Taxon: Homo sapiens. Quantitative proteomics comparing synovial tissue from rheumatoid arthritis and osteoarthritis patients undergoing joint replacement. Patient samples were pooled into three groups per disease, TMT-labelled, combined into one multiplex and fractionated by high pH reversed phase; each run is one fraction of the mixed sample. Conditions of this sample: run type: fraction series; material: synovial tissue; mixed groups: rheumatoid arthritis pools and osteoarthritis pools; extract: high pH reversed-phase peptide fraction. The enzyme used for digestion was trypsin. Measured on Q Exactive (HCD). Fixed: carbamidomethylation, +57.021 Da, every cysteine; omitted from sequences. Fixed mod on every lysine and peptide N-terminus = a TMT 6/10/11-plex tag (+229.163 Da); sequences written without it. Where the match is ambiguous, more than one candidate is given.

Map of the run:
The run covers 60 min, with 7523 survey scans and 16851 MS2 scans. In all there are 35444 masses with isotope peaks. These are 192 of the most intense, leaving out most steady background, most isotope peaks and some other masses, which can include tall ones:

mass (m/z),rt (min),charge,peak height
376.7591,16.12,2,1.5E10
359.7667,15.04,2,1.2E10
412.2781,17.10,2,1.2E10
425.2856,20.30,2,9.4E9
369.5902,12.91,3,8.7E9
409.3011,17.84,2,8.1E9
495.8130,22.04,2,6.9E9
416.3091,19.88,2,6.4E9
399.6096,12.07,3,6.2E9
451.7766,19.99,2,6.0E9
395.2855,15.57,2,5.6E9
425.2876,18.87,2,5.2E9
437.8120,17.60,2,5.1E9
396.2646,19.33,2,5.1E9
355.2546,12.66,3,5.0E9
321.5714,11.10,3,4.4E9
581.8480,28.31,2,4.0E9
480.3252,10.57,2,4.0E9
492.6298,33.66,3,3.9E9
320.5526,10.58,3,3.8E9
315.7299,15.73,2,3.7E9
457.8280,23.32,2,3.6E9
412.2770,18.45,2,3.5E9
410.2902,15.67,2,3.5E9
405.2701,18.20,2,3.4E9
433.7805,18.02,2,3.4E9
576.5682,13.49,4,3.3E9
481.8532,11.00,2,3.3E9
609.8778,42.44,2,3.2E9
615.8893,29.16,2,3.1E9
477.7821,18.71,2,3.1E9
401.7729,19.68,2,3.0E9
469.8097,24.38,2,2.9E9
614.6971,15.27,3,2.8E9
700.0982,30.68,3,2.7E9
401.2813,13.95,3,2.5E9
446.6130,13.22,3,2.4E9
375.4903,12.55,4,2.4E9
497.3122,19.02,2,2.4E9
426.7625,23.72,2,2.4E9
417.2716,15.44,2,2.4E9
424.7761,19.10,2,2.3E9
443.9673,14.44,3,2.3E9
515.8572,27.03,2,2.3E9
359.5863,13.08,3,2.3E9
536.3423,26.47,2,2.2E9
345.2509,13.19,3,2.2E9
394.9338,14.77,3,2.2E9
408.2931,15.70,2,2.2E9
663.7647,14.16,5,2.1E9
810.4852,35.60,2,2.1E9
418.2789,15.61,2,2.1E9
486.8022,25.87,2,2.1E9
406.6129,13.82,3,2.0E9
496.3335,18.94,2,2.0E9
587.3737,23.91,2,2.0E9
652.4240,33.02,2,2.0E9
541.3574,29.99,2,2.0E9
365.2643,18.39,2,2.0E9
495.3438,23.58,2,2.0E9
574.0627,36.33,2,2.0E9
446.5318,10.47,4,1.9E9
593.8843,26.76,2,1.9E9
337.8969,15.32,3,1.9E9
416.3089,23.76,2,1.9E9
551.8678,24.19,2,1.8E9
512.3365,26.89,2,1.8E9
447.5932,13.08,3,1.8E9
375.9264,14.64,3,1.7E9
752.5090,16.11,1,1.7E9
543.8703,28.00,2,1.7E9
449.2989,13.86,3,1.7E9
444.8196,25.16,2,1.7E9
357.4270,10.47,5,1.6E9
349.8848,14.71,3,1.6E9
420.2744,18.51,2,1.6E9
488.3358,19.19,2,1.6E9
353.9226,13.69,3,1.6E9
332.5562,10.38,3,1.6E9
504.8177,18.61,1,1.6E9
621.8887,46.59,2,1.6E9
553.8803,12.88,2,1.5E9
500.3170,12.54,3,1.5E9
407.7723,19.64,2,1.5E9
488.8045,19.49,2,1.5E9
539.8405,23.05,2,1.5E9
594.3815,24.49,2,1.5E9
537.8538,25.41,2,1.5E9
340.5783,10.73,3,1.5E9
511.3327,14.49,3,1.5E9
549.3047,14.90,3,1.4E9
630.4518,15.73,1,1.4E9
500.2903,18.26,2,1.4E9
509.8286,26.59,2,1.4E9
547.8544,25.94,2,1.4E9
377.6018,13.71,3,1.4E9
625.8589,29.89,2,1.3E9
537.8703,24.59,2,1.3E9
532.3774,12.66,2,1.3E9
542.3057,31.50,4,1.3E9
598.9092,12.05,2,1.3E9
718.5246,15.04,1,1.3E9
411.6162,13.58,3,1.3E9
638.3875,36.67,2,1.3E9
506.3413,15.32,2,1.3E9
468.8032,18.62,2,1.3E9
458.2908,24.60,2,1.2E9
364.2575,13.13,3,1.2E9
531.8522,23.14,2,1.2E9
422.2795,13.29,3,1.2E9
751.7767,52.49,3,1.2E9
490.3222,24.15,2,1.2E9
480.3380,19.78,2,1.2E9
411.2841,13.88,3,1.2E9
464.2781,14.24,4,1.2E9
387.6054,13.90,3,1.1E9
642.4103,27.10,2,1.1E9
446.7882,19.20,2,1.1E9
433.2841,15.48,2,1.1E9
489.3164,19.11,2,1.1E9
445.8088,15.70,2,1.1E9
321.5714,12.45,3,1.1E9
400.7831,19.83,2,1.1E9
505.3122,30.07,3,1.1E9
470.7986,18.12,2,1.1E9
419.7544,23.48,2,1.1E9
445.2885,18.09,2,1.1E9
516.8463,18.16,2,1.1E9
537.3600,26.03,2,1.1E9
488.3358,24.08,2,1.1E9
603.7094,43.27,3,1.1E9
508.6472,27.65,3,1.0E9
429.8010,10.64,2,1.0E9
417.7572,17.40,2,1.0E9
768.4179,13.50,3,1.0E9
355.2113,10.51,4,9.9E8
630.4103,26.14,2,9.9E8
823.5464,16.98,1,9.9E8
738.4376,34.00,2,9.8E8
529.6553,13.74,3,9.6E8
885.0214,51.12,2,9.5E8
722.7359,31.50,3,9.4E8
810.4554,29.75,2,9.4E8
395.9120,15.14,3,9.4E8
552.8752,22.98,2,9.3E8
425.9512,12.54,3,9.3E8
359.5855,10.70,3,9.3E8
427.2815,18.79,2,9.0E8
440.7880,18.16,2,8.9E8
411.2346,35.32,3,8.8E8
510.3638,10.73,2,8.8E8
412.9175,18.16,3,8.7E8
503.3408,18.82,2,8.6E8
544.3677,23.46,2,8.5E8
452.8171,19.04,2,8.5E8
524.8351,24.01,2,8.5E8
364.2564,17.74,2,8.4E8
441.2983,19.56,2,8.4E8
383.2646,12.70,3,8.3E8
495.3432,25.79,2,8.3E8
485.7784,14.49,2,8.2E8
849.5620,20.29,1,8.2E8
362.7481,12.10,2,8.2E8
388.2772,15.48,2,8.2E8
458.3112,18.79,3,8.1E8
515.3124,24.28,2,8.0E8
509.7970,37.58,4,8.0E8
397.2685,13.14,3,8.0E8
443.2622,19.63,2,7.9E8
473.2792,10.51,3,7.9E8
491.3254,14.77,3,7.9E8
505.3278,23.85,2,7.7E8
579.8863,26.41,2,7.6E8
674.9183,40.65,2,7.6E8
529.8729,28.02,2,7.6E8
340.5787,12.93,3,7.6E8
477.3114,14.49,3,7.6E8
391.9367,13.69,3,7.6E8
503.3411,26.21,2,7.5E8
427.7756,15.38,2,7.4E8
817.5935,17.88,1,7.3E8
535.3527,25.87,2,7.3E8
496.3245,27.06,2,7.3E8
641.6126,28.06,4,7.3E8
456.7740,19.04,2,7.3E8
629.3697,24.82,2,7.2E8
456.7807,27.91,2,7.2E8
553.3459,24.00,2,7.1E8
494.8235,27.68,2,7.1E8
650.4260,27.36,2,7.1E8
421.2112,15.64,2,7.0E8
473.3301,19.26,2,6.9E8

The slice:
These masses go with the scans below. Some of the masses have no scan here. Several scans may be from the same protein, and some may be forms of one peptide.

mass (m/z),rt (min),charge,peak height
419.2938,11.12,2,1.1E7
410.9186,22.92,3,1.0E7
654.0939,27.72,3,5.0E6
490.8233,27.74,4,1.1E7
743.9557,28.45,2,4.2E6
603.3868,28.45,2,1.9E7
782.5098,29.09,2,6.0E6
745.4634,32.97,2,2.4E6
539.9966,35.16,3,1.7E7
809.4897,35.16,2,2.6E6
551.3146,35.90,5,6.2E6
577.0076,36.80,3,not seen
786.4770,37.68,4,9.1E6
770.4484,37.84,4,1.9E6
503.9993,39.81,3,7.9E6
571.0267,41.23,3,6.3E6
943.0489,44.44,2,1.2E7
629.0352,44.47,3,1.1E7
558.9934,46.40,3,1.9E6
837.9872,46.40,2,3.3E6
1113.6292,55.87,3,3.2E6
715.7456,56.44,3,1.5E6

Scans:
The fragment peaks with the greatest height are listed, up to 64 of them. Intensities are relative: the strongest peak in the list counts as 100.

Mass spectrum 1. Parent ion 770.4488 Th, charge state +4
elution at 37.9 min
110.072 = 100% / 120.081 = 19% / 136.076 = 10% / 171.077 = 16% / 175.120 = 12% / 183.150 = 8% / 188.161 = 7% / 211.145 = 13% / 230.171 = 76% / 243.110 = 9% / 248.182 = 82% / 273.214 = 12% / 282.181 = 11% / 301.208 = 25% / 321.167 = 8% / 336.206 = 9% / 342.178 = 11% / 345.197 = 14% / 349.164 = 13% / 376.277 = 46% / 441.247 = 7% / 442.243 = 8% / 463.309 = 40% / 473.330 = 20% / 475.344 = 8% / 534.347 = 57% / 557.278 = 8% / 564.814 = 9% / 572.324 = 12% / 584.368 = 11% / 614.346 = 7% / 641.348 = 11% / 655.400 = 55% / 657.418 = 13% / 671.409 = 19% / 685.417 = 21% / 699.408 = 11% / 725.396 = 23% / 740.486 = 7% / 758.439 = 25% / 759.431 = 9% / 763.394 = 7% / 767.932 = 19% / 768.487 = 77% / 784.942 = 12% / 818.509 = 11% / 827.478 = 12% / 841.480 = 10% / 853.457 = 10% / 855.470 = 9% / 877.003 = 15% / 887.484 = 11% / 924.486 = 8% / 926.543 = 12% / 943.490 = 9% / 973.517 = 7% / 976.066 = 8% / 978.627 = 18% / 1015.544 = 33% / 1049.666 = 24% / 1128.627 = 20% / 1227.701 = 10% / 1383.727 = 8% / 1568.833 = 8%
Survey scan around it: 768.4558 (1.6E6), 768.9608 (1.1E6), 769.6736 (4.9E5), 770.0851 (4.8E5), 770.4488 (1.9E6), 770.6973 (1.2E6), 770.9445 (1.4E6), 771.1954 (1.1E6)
Match: APVSALPLAPNHLGGGAVVLGAESHASK
ID confidence: 0.99
Fragment annotation:
| m/z | ion |
|---|---|
| 376.277 | y1 |
| 463.309 | y2 |
| 534.347 | y3 |
| 671.409 | y4 |
| 336.206 | y4++ |
| 758.439 | y5 |
| 887.484 | y6 |
| 1015.544 | y8 |
| 1128.627 | y9 |
| 564.814 | y9++ |
| 1227.701 | y10 |
| 614.346 | y10++ |
| 1568.833 | y15 |
| 784.942 | y15++ |
| 301.208 | b1 |
| 584.368 | b4 |
| 655.400 | b5 |
| 768.487 | b6 |
| 978.627 | b8 |
| 1049.666 | b9 |
| 699.408 | b12++ |
| 841.480 | b16++ |
| 877.003 | b17++ |
| 926.543 | b18++ |
| 976.066 | b19++ |
| 273.214 | a1 |
| 740.486 | a6 |
| 183.150 | LP-CO internal |
| 211.145 | LP internal |
| 243.110 | GGGA internal |
| 282.181 | ALP internal |
| 349.164 | PNH internal |
| 110.072 | H immonium |
| 230.171 | intact tag |

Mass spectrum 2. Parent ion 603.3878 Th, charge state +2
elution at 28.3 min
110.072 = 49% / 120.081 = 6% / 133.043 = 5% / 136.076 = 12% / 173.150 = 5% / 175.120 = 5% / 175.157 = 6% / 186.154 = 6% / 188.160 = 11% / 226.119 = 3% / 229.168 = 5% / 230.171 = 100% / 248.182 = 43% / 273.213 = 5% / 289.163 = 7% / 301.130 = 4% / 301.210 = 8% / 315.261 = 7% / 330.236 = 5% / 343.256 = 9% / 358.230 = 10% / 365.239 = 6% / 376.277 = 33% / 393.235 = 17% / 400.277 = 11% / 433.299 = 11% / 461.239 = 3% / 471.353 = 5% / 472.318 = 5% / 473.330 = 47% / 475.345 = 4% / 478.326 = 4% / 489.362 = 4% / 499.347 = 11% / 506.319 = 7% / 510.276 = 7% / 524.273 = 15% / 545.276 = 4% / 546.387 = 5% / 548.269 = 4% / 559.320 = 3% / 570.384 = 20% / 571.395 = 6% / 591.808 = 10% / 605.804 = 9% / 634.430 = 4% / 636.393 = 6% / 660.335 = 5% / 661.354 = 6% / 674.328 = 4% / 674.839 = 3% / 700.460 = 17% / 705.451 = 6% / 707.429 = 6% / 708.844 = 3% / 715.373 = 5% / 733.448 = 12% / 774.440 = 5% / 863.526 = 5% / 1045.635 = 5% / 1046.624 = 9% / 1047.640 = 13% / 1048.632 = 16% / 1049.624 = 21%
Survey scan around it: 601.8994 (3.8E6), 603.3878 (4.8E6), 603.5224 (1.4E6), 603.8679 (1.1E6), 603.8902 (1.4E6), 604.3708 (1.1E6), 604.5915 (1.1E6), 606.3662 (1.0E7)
Match: LGVAYPK
ID confidence: 0.99
Fragment annotation:
| m/z | ion |
|---|---|
| 376.277 | y1 |
| 473.330 | y2 |
| 636.393 | y3 |
| 707.429 | y4 |
| 863.526 | y6 |
| 343.256 | b1 |
| 400.277 | b2 |
| 499.347 | b3 |
| 570.384 | b4 |
| 733.448 | b5 |
| 315.261 | a1 |
| 471.353 | a3 |
| 705.451 | a5 |
| 136.076 | Y immonium |
| 230.171 | intact tag |

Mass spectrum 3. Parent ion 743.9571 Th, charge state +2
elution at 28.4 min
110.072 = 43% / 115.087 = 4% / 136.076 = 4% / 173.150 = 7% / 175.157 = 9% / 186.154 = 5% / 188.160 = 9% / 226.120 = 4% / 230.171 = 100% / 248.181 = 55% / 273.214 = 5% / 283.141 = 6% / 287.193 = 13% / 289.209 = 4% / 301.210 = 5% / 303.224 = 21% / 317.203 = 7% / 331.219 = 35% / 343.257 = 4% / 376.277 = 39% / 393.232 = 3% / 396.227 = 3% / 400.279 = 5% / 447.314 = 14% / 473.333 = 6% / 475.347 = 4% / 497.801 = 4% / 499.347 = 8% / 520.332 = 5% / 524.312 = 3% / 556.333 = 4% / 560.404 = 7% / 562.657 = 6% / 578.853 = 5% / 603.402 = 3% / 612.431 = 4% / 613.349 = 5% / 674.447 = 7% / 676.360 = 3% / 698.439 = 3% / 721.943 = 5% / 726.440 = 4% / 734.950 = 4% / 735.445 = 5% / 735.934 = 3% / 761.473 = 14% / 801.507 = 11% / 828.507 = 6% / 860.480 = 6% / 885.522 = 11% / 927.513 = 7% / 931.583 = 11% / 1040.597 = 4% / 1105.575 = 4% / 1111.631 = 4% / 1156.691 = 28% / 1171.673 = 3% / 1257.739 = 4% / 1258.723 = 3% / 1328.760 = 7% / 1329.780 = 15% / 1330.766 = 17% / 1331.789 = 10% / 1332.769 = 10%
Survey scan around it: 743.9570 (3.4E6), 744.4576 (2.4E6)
Match: TPQGLSNLAK
ID confidence: 0.99
Fragment annotation:
| m/z | ion |
|---|---|
| 376.277 | y1 |
| 447.314 | y2 |
| 560.404 | y3 |
| 674.447 | y4 |
| 761.473 | y5 |
| 931.583 | y7 |
| 1156.691 | y9 |
| 578.853 | y9++ |
| 331.219 | b1 |
| 556.333 | b3 |
| 613.349 | b4 |
| 726.440 | b5 |
| 927.513 | b7 |
| 1040.597 | b8 |
| 1111.631 | b9 |
| 303.224 | a1 |
| 400.279 | a2 |
| 698.439 | a5 |
| 734.950 | p-H2O++ |
| 735.445 | p-NH3++ |
| 283.141 | PQG internal |
| 396.227 | PQGL internal |
| 230.171 | intact tag |

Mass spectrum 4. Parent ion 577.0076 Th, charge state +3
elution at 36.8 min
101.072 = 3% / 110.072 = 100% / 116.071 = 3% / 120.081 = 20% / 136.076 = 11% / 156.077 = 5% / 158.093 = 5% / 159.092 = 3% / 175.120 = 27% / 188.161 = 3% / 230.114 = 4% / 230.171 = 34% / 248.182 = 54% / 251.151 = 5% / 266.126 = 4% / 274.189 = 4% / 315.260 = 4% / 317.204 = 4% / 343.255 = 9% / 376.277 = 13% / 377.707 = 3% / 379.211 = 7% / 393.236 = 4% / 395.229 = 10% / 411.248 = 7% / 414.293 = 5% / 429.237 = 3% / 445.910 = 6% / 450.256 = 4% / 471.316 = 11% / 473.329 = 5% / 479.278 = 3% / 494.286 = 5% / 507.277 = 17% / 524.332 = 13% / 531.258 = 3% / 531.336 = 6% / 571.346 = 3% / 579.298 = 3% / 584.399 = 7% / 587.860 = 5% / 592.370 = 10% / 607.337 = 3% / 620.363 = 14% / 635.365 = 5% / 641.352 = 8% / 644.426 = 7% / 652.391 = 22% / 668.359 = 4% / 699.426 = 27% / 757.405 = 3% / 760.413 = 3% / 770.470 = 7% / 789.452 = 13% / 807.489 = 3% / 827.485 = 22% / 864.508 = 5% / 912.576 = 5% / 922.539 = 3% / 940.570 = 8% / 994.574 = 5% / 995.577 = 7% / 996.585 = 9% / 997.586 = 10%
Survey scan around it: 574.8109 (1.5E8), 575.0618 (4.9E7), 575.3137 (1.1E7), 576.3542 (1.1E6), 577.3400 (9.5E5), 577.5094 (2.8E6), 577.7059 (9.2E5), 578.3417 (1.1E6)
Match: LAGLDAGLHQLHVR
ID confidence: 0.99
Fragment annotation:
| m/z | ion |
|---|---|
| 175.120 | y1 |
| 274.189 | y2 |
| 411.248 | y3 |
| 524.332 | y4 |
| 652.391 | y5 |
| 789.452 | y6 |
| 395.229 | y6++ |
| 343.255 | b1 |
| 414.293 | b2 |
| 471.316 | b3 |
| 584.399 | b4 |
| 699.426 | b5 |
| 770.470 | b6 |
| 827.485 | b7 |
| 940.570 | b8 |
| 158.093 | y1-NH3 |
| 393.236 | y3-H2O |
| 635.365 | y5-NH3 |
| 315.260 | a1 |
| 912.576 | a8 |
| 251.151 | LH internal |
| 266.126 | HQ internal |
| 379.211 | LHQ internal |
| 101.072 | Q immonium |
| 110.072 | H immonium |
| 230.171 | intact tag |

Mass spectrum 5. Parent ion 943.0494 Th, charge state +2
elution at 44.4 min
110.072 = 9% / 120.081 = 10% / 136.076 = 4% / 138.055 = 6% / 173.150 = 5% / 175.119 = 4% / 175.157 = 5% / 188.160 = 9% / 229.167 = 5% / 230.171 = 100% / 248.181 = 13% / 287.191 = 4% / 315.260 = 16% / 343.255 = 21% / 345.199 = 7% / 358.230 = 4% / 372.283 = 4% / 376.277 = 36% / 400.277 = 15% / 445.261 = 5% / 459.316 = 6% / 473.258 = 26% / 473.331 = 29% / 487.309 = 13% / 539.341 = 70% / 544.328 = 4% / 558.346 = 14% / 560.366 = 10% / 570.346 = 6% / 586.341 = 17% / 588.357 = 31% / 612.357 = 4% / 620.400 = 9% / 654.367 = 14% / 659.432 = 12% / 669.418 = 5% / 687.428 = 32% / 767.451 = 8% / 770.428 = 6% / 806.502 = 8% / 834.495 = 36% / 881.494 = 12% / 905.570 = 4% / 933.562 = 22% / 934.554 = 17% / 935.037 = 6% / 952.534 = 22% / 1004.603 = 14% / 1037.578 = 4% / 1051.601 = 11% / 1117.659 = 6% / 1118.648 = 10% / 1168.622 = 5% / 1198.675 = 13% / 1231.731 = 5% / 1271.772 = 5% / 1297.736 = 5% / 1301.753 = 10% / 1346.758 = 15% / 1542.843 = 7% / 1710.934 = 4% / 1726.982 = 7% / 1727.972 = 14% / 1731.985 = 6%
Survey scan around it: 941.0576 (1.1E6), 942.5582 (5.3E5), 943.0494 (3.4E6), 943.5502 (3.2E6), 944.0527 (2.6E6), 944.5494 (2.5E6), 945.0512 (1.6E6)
Match: LGSTVFVANLDYK
ID confidence: 0.99
Fragment annotation:
| m/z | ion |
|---|---|
| 376.277 | y1 |
| 539.341 | y2 |
| 654.367 | y3 |
| 767.451 | y4 |
| 881.494 | y5 |
| 952.534 | y6 |
| 1051.601 | y7 |
| 1198.675 | y8 |
| 1297.736 | y9 |
| 1542.843 | y12 |
| 343.255 | b1 |
| 400.277 | b2 |
| 487.309 | b3 |
| 588.357 | b4 |
| 687.428 | b5 |
| 834.495 | b6 |
| 933.562 | b7 |
| 1004.603 | b8 |
| 1118.648 | b9 |
| 1231.731 | b10 |
| 1346.758 | b11 |
| 570.346 | b4-H2O |
| 669.418 | b5-H2O |
| 315.260 | a1 |
| 372.283 | a2 |
| 459.316 | a3 |
| 560.366 | a4 |
| 659.432 | a5 |
| 806.502 | a6 |
| 905.570 | a7 |
| 120.081 | F immonium |
| 136.076 | Y immonium |
| 230.171 | intact tag |

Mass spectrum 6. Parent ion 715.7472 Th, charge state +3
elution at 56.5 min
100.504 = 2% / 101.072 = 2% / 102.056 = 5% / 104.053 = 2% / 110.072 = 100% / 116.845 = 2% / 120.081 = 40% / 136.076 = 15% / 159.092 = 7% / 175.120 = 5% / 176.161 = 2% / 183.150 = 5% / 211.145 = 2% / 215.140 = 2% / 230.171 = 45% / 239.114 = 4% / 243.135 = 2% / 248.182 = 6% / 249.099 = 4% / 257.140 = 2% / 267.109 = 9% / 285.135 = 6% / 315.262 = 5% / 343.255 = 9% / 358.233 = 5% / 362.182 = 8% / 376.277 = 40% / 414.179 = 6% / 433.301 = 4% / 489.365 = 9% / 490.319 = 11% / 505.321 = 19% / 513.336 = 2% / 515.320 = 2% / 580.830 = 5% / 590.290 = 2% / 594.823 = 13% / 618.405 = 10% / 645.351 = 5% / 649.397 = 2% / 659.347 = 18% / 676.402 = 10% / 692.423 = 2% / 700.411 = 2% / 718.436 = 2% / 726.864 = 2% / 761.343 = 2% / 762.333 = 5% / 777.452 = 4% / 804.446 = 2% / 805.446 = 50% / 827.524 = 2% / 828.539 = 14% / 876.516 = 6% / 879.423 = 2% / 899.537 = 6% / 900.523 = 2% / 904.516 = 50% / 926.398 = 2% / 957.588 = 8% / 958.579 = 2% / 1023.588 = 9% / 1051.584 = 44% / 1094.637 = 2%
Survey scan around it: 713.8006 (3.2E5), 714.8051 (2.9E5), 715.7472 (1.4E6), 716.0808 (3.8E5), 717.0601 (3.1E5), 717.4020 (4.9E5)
Match: IFWEVFHELPLEK
ID confidence: 0.99
Fragment annotation:
| m/z | ion |
|---|---|
| 376.277 | y1 |
| 505.321 | y2 |
| 618.405 | y3 |
| 358.233 | y4++ |
| 828.539 | y5 |
| 957.588 | y6 |
| 1094.637 | y7 |
| 343.255 | b1 |
| 490.319 | b2 |
| 676.402 | b3 |
| 805.446 | b4 |
| 904.516 | b5 |
| 1051.584 | b6 |
| 594.823 | b7++ |
| 659.347 | b8++ |
| 315.262 | a1 |
| 777.452 | a4 |
| 876.516 | a5 |
| 1023.588 | a6 |
| 183.150 | LP-CO internal |
| 211.145 | LP internal |
| 215.140 | EL-CO internal |
| 239.114 | HE-CO internal |
| 243.135 | EL internal |
| 249.099 | HE-H2O internal |
| 257.140 | FH-CO internal |
| 267.109 | HE internal |
| 285.135 | FH internal |
| 414.179 | FHE internal |
| 102.056 | E immonium |
| 110.072 | H immonium |
| 120.081 | F immonium |
| 159.092 | W immonium |
| 230.171 | intact tag |

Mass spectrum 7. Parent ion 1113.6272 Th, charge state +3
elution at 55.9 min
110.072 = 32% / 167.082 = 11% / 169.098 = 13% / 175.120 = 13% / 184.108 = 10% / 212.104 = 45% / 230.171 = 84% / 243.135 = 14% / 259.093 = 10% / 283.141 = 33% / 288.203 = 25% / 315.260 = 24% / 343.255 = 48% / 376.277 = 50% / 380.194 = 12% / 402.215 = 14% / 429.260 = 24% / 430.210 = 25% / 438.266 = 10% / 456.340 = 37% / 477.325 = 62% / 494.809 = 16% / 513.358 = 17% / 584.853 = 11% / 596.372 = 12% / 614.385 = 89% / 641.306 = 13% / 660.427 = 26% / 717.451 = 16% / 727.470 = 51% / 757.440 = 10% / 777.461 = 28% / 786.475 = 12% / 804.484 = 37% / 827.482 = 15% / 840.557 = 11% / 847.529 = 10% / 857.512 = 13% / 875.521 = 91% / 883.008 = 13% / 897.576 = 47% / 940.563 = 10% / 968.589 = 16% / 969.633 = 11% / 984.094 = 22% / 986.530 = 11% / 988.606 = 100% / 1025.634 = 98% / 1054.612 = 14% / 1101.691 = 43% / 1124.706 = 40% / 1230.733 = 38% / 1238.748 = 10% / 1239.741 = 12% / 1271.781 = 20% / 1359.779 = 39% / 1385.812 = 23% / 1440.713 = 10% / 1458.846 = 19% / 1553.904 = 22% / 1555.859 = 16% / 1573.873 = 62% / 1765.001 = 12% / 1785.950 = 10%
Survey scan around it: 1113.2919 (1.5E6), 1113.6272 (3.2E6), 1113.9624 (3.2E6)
Match: not identified

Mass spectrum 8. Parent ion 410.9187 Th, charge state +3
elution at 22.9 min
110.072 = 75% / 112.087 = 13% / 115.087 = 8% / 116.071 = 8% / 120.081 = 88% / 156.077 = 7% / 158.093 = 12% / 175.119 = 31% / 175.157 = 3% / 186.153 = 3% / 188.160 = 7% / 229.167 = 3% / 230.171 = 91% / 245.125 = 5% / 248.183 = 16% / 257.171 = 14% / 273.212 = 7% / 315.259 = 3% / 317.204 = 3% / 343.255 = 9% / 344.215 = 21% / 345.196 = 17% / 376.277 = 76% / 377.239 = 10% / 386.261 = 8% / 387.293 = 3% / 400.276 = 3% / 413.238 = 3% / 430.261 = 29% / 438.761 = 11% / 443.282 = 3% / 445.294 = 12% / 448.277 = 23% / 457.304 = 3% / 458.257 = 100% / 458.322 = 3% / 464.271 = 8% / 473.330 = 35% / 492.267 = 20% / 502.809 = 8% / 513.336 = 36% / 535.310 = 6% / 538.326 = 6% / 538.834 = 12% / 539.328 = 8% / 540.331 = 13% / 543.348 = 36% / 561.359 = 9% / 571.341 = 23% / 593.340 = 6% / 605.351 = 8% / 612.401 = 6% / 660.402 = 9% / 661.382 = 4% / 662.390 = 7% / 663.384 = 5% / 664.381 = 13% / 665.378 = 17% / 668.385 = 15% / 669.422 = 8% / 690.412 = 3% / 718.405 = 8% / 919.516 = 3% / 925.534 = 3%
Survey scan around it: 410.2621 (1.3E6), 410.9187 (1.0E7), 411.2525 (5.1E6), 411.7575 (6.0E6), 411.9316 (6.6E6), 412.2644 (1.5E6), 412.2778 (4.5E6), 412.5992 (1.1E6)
Match: GGNIFHK
ID confidence: 0.90
Fragment annotation:
| m/z | ion |
|---|---|
| 376.277 | y1 |
| 513.336 | y2 |
| 257.171 | y2++ |
| 660.402 | y3 |
| 344.215 | b2 |
| 458.257 | b3 |
| 571.341 | b4 |
| 718.405 | b5 |
| 464.271 | y6-NH3++ |
| 430.261 | a3 |
| 543.348 | a4 |
| 690.412 | a5 |
| 110.072 | H immonium |
| 120.081 | F immonium |
| 230.171 | intact tag |

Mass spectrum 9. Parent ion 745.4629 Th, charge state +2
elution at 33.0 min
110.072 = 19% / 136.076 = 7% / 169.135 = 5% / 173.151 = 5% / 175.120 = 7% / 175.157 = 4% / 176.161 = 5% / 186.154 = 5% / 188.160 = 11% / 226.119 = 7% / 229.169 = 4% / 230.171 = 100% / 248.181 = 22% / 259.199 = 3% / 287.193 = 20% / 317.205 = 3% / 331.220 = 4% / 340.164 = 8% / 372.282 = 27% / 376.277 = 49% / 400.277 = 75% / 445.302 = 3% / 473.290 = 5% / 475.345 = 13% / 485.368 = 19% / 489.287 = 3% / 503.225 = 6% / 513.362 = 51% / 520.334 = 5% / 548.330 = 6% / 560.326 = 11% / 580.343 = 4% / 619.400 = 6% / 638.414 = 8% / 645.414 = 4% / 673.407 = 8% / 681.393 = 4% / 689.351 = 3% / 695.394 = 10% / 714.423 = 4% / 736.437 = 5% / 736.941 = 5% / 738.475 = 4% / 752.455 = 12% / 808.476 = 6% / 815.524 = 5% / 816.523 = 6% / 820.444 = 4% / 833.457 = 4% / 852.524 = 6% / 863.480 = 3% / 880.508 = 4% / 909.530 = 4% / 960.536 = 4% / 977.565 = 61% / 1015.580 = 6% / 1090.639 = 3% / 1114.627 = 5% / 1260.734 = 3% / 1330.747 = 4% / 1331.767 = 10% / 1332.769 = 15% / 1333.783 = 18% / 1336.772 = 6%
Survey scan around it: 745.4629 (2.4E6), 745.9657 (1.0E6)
Match: GLIPQNYVK
ID confidence: 0.99
Fragment annotation:
| m/z | ion |
|---|---|
| 376.277 | y1 |
| 475.345 | y2 |
| 638.414 | y3 |
| 752.455 | y4 |
| 880.508 | y5 |
| 977.565 | y6 |
| 489.287 | y6++ |
| 1090.639 | y7 |
| 287.193 | b1 |
| 400.277 | b2 |
| 513.362 | b3 |
| 738.475 | b5 |
| 852.524 | b6 |
| 1015.580 | b7 |
| 863.480 | y5-NH3 |
| 960.536 | y6-NH3 |
| 259.199 | a1 |
| 372.282 | a2 |
| 485.368 | a3 |
| 736.941 | p-NH3++ |
| 226.119 | PQ internal |
| 340.164 | PQN internal |
| 503.225 | PQNY internal |
| 136.076 | Y immonium |
| 230.171 | intact tag |

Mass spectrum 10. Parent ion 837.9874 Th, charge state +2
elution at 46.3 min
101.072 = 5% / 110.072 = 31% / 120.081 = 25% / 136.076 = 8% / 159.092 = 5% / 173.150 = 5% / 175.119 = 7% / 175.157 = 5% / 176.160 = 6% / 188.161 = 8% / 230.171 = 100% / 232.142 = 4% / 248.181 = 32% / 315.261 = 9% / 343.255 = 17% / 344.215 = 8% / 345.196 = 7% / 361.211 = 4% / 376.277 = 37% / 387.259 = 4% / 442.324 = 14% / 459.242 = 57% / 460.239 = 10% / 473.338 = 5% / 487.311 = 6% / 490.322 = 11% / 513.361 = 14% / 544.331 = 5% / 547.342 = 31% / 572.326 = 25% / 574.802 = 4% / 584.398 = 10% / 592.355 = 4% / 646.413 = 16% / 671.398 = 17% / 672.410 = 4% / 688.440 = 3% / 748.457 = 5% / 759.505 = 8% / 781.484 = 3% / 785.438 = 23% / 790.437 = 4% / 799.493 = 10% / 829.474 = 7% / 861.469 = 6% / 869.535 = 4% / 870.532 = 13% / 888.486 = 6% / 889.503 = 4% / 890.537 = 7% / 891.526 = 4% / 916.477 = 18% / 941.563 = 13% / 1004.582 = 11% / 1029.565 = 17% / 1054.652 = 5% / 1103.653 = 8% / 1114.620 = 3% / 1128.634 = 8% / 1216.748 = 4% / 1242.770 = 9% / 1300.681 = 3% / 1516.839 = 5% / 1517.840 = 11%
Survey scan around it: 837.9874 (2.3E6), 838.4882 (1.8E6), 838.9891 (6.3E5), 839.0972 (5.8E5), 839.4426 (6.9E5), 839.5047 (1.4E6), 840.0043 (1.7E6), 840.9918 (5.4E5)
Match: NDIVNMLVGNK
ID confidence: 0.99
Fragment annotation:
| m/z | ion |
|---|---|
| 376.277 | y1 |
| 490.322 | y2 |
| 547.342 | y3 |
| 646.413 | y4 |
| 759.505 | y5 |
| 890.537 | y6 |
| 1004.582 | y7 |
| 1103.653 | y8 |
| 1216.748 | y9 |
| 344.215 | b1 |
| 459.242 | b2 |
| 572.326 | b3 |
| 671.398 | b4 |
| 785.438 | b5 |
| 916.477 | b6 |
| 1029.565 | b7 |
| 1128.634 | b8 |
| 544.331 | a3 |
| 888.486 | a6 |
| 829.474 | p-NH3++ |
| 230.171 | intact tag |

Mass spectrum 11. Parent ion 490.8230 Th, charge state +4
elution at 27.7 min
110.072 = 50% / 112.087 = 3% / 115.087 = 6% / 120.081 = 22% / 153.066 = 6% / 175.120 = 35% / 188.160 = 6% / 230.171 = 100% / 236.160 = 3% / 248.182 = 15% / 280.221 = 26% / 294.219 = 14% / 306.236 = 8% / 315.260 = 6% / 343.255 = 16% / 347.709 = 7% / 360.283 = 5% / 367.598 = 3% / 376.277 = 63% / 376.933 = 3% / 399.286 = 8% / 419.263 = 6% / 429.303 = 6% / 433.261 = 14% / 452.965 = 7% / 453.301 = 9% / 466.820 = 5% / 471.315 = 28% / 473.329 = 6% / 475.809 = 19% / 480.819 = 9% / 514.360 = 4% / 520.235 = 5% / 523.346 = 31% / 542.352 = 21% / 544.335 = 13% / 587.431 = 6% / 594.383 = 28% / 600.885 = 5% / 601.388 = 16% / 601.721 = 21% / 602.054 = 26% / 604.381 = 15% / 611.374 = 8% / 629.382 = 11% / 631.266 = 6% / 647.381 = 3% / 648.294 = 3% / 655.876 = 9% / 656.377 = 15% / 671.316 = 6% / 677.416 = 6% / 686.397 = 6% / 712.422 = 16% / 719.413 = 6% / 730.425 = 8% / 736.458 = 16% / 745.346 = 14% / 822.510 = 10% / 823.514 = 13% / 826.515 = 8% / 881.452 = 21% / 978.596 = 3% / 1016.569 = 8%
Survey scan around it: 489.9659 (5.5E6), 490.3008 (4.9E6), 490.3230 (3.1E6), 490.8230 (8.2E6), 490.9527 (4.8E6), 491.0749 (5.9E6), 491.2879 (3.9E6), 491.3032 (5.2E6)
Match: KKPSLDDLK
ID confidence: 0.99
Fragment annotation:
| m/z | ion |
|---|---|
| 376.277 | y1 |
| 604.381 | y3 |
| 719.413 | y4 |
| 1016.569 | y7 |
| 587.431 | b1 |
| 294.219 | b1++ |
| 376.933 | b4+++ |
| 452.965 | b6+++ |
| 736.458 | b7++ |
| 230.171 | intact tag |
| 453.301 | b6+++ isotope |

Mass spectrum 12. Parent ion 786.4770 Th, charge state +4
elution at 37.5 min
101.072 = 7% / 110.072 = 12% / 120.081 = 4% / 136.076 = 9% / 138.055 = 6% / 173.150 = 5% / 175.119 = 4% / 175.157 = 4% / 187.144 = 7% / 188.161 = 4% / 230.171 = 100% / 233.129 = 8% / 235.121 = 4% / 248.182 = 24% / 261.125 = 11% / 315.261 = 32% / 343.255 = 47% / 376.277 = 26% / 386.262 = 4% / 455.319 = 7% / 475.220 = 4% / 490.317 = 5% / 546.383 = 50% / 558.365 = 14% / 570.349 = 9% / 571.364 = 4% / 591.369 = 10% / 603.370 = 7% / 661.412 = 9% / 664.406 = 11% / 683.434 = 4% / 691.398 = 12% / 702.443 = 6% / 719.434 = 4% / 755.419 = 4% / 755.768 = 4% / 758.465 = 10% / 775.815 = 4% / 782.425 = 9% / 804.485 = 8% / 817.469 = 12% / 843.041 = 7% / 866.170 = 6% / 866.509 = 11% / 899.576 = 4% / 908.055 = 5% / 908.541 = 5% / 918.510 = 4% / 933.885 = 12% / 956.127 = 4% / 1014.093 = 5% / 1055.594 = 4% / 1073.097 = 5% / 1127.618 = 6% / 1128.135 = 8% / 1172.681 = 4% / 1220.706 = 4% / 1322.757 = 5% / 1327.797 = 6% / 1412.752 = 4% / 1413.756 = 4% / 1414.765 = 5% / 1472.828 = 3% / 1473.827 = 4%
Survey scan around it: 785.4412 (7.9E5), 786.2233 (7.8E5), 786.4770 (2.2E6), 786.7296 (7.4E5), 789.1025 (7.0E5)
Match: IPYVDTQGQLIKPDKPN[+0.9840]GIK with an M+1 precursor
ID confidence: 0.85
Fragment annotation:
| m/z | ion |
|---|---|
| 376.277 | y1 |
| 546.383 | y3 |
| 661.412 | y4 |
| 758.465 | y5 |
| 558.365 | y6++ |
| 1327.797 | y8 |
| 664.406 | y8++ |
| 843.041 | y9++ |
| 899.576 | y10++ |
| 956.127 | y11++ |
| 775.815 | y15+++ |
| 1220.706 | y16++ |
| 933.885 | y19+++ |
| 343.255 | b1 |
| 603.370 | b3 |
| 702.443 | b4 |
| 817.469 | b5 |
| 918.510 | b6 |
| 908.055 | b12++ |
| 1014.093 | b14++ |
| 866.170 | b17+++ |
| 315.261 | a1 |
| 233.129 | PY-CO internal |
| 261.125 | PY internal |
| 455.319 | KP internal |
| 475.220 | PYVD internal |
| 570.349 | KPD internal |
| 683.434 | IKPD internal |
| 782.425 | PDKPN[+0.9840] internal |
| 101.072 | Q immonium |
| 136.076 | Y immonium |
| 230.171 | intact tag |
| 866.509 | b17+++ isotope |

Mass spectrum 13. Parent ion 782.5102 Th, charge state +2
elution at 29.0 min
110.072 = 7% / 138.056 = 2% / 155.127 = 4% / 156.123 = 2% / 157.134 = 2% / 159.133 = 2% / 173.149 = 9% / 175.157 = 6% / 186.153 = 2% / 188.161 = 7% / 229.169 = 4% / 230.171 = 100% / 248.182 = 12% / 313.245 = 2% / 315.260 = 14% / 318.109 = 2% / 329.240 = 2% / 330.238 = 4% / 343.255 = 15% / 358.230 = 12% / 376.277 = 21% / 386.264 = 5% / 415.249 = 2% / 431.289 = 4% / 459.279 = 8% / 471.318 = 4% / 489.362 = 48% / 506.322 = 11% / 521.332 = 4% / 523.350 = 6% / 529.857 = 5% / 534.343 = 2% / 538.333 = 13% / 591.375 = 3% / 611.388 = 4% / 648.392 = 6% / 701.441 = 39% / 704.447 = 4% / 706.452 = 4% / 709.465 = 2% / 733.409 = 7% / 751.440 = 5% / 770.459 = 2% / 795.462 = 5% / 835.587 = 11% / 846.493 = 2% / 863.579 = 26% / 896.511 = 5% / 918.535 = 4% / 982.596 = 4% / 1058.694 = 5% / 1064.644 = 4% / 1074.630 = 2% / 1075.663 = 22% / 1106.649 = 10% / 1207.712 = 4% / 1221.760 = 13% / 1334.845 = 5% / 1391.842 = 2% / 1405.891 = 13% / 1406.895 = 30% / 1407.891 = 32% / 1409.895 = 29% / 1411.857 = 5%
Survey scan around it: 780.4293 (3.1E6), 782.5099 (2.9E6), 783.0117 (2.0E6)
Match: IKYPDLK
ID confidence: 0.45
Fragment annotation:
| m/z | ion |
|---|---|
| 376.277 | y1 |
| 489.362 | y2 |
| 701.441 | y4 |
| 1221.760 | y6 |
| 611.388 | y6++ |
| 343.255 | b1 |
| 863.579 | b3 |
| 1075.663 | b5 |
| 538.333 | b5++ |
| 846.493 | y5-H2O |
| 315.260 | a1 |
| 835.587 | a3 |
| 733.409 | KYPD internal |
| 230.171 | intact tag |

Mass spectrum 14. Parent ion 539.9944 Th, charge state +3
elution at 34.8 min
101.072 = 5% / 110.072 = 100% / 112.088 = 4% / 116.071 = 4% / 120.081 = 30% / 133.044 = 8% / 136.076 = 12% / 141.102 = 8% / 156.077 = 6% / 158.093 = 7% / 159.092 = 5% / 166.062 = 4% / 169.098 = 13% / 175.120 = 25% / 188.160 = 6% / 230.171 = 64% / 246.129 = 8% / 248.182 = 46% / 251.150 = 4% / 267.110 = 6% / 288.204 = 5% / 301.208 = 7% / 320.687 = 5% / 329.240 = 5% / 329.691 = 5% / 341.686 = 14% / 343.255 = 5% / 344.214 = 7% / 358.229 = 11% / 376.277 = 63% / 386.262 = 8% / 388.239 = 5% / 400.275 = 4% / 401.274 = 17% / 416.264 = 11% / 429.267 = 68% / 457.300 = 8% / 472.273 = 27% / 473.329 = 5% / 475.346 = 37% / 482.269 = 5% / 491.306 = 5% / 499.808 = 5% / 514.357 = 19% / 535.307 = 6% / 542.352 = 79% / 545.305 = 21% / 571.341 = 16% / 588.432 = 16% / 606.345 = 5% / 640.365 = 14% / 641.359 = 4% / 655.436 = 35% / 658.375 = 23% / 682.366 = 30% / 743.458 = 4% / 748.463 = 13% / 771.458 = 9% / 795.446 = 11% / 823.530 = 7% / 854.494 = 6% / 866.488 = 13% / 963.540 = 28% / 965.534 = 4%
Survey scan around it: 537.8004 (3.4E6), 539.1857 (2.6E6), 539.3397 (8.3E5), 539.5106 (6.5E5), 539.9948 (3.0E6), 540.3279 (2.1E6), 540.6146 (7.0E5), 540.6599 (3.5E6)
Match: AGALLPAIHEQLR
ID confidence: 0.99
Fragment annotation:
| m/z | ion |
|---|---|
| 175.120 | y1 |
| 288.204 | y2 |
| 416.264 | y3 |
| 545.305 | y4 |
| 682.366 | y5 |
| 341.686 | y5++ |
| 795.446 | y6 |
| 866.488 | y7 |
| 963.540 | y8 |
| 482.269 | y8++ |
| 301.208 | b1 |
| 358.229 | b2 |
| 429.267 | b3 |
| 542.352 | b4 |
| 655.436 | b5 |
| 823.530 | b7 |
| 158.093 | y1-NH3 |
| 401.274 | a3 |
| 514.357 | a4 |
| 141.102 | PA-CO internal |
| 169.098 | PA internal |
| 251.150 | IH internal |
| 267.110 | HE internal |
| 101.072 | Q immonium |
| 110.072 | H immonium |
| 112.088 | R-NH3 immonium |
| 230.171 | intact tag |

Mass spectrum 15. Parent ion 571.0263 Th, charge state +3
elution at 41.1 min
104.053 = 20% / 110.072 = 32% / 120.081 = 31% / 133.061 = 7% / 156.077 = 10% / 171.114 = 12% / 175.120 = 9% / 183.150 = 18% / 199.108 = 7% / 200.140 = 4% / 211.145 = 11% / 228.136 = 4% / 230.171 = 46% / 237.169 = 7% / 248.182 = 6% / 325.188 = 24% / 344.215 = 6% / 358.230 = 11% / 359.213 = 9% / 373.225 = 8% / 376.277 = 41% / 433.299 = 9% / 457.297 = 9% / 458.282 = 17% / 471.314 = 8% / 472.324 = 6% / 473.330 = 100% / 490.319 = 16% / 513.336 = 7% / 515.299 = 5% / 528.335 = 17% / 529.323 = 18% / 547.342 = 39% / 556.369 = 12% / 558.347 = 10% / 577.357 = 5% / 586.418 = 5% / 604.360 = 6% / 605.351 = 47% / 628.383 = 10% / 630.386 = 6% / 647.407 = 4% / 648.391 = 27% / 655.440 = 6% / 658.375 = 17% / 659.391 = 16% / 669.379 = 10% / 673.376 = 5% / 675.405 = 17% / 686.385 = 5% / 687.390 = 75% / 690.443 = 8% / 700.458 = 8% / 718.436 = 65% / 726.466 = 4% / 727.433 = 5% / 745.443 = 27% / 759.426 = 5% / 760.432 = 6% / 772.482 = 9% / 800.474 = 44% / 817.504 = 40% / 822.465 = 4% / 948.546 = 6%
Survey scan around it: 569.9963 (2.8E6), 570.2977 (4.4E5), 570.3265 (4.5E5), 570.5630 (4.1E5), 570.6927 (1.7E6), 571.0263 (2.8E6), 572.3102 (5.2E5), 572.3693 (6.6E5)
Match: unassigned

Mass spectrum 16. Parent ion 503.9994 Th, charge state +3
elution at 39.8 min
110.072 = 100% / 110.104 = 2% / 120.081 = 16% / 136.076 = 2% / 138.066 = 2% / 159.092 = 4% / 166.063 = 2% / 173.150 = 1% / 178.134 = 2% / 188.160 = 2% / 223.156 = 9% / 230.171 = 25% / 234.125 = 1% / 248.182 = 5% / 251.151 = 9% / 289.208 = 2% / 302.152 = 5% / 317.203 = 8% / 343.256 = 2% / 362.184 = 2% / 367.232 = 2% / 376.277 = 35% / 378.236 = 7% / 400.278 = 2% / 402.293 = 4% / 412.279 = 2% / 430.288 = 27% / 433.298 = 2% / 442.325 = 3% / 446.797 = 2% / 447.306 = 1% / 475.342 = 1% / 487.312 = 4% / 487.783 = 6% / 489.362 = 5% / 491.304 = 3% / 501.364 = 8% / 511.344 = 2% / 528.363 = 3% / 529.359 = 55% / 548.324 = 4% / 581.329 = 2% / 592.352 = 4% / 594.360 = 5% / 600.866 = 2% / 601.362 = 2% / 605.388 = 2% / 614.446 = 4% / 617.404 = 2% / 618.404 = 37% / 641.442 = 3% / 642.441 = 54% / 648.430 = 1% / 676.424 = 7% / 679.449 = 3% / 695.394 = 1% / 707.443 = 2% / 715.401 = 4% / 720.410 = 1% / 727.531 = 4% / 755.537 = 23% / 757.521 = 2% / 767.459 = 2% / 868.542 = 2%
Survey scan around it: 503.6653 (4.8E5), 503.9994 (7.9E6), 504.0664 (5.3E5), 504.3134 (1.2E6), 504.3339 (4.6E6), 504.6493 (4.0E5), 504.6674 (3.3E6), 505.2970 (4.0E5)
Match: SLVLLHLEK
ID confidence: 0.99
Fragment annotation:
| m/z | ion |
|---|---|
| 376.277 | y1 |
| 618.404 | y3 |
| 378.236 | y4++ |
| 868.542 | y5 |
| 317.203 | b1 |
| 430.288 | b2 |
| 529.359 | b3 |
| 642.441 | b4 |
| 446.797 | b6++ |
| 487.312 | y2-H2O |
| 412.279 | b2-H2O |
| 511.344 | b3-H2O |
| 289.208 | a1 |
| 402.293 | a2 |
| 501.364 | a3 |
| 614.446 | a4 |
| 223.156 | LH-CO internal |
| 251.151 | LH internal |
| 110.072 | H immonium |
| 230.171 | intact tag |

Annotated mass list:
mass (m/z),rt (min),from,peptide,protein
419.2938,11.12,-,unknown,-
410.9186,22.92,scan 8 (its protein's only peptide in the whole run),GGNIFHK,ICAM2 (rests on one peptide)
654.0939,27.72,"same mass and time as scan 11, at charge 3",KKPSLDDLK,HERC4
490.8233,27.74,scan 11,KKPSLDDLK,HERC4
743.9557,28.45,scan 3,TPQGLSNLAK,TP53RK
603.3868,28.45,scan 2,LGVAYPK,UAP1
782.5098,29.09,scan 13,IKYPDLK (only a guess),-
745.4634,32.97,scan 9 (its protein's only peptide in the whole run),GLIPQNYVK,ARHGAP10 (rests on one peptide)
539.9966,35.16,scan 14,AGALLPAIHEQLR,LAMA5
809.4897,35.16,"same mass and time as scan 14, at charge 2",AGALLPAIHEQLR,LAMA5
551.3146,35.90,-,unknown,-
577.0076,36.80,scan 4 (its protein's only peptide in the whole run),LAGLDAGLHQLHVR,CLEC11A (rests on one peptide)
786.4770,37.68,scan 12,IPYVDTQGQLIKPDKPN[+0.9840]GIK with an M+1 precursor,UAP1
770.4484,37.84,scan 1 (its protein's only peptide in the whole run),APVSALPLAPNHLGGGAVVLGAESHASK,STX5 (rests on one peptide)
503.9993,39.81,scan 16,SLVLLHLEK,PODN
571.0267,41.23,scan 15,unknown,-
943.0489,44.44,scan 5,LGSTVFVANLDYK,HNRNPM
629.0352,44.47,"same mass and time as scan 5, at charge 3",LGSTVFVANLDYK,HNRNPM
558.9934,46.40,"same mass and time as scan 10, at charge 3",NDIVNMLVGNK,RAB18
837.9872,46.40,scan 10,NDIVNMLVGNK,RAB18
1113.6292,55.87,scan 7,unknown,-
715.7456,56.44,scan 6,IFWEVFHELPLEK,HERC4

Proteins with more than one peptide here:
- Scans 2 and 12: 2 peptides of UDP-N-acetylhexosamine pyrophosphorylase (UAP1, Q16222). These scans cover residues 116-122 and 358-377 of its 522 residues.
- Scans 6 and 11: 2 peptides of Probable E3 ubiquitin-protein ligase HERC4 (HERC4, Q5GLZ8). These scans cover residues 827-835 and 971-983 of its 1057 residues.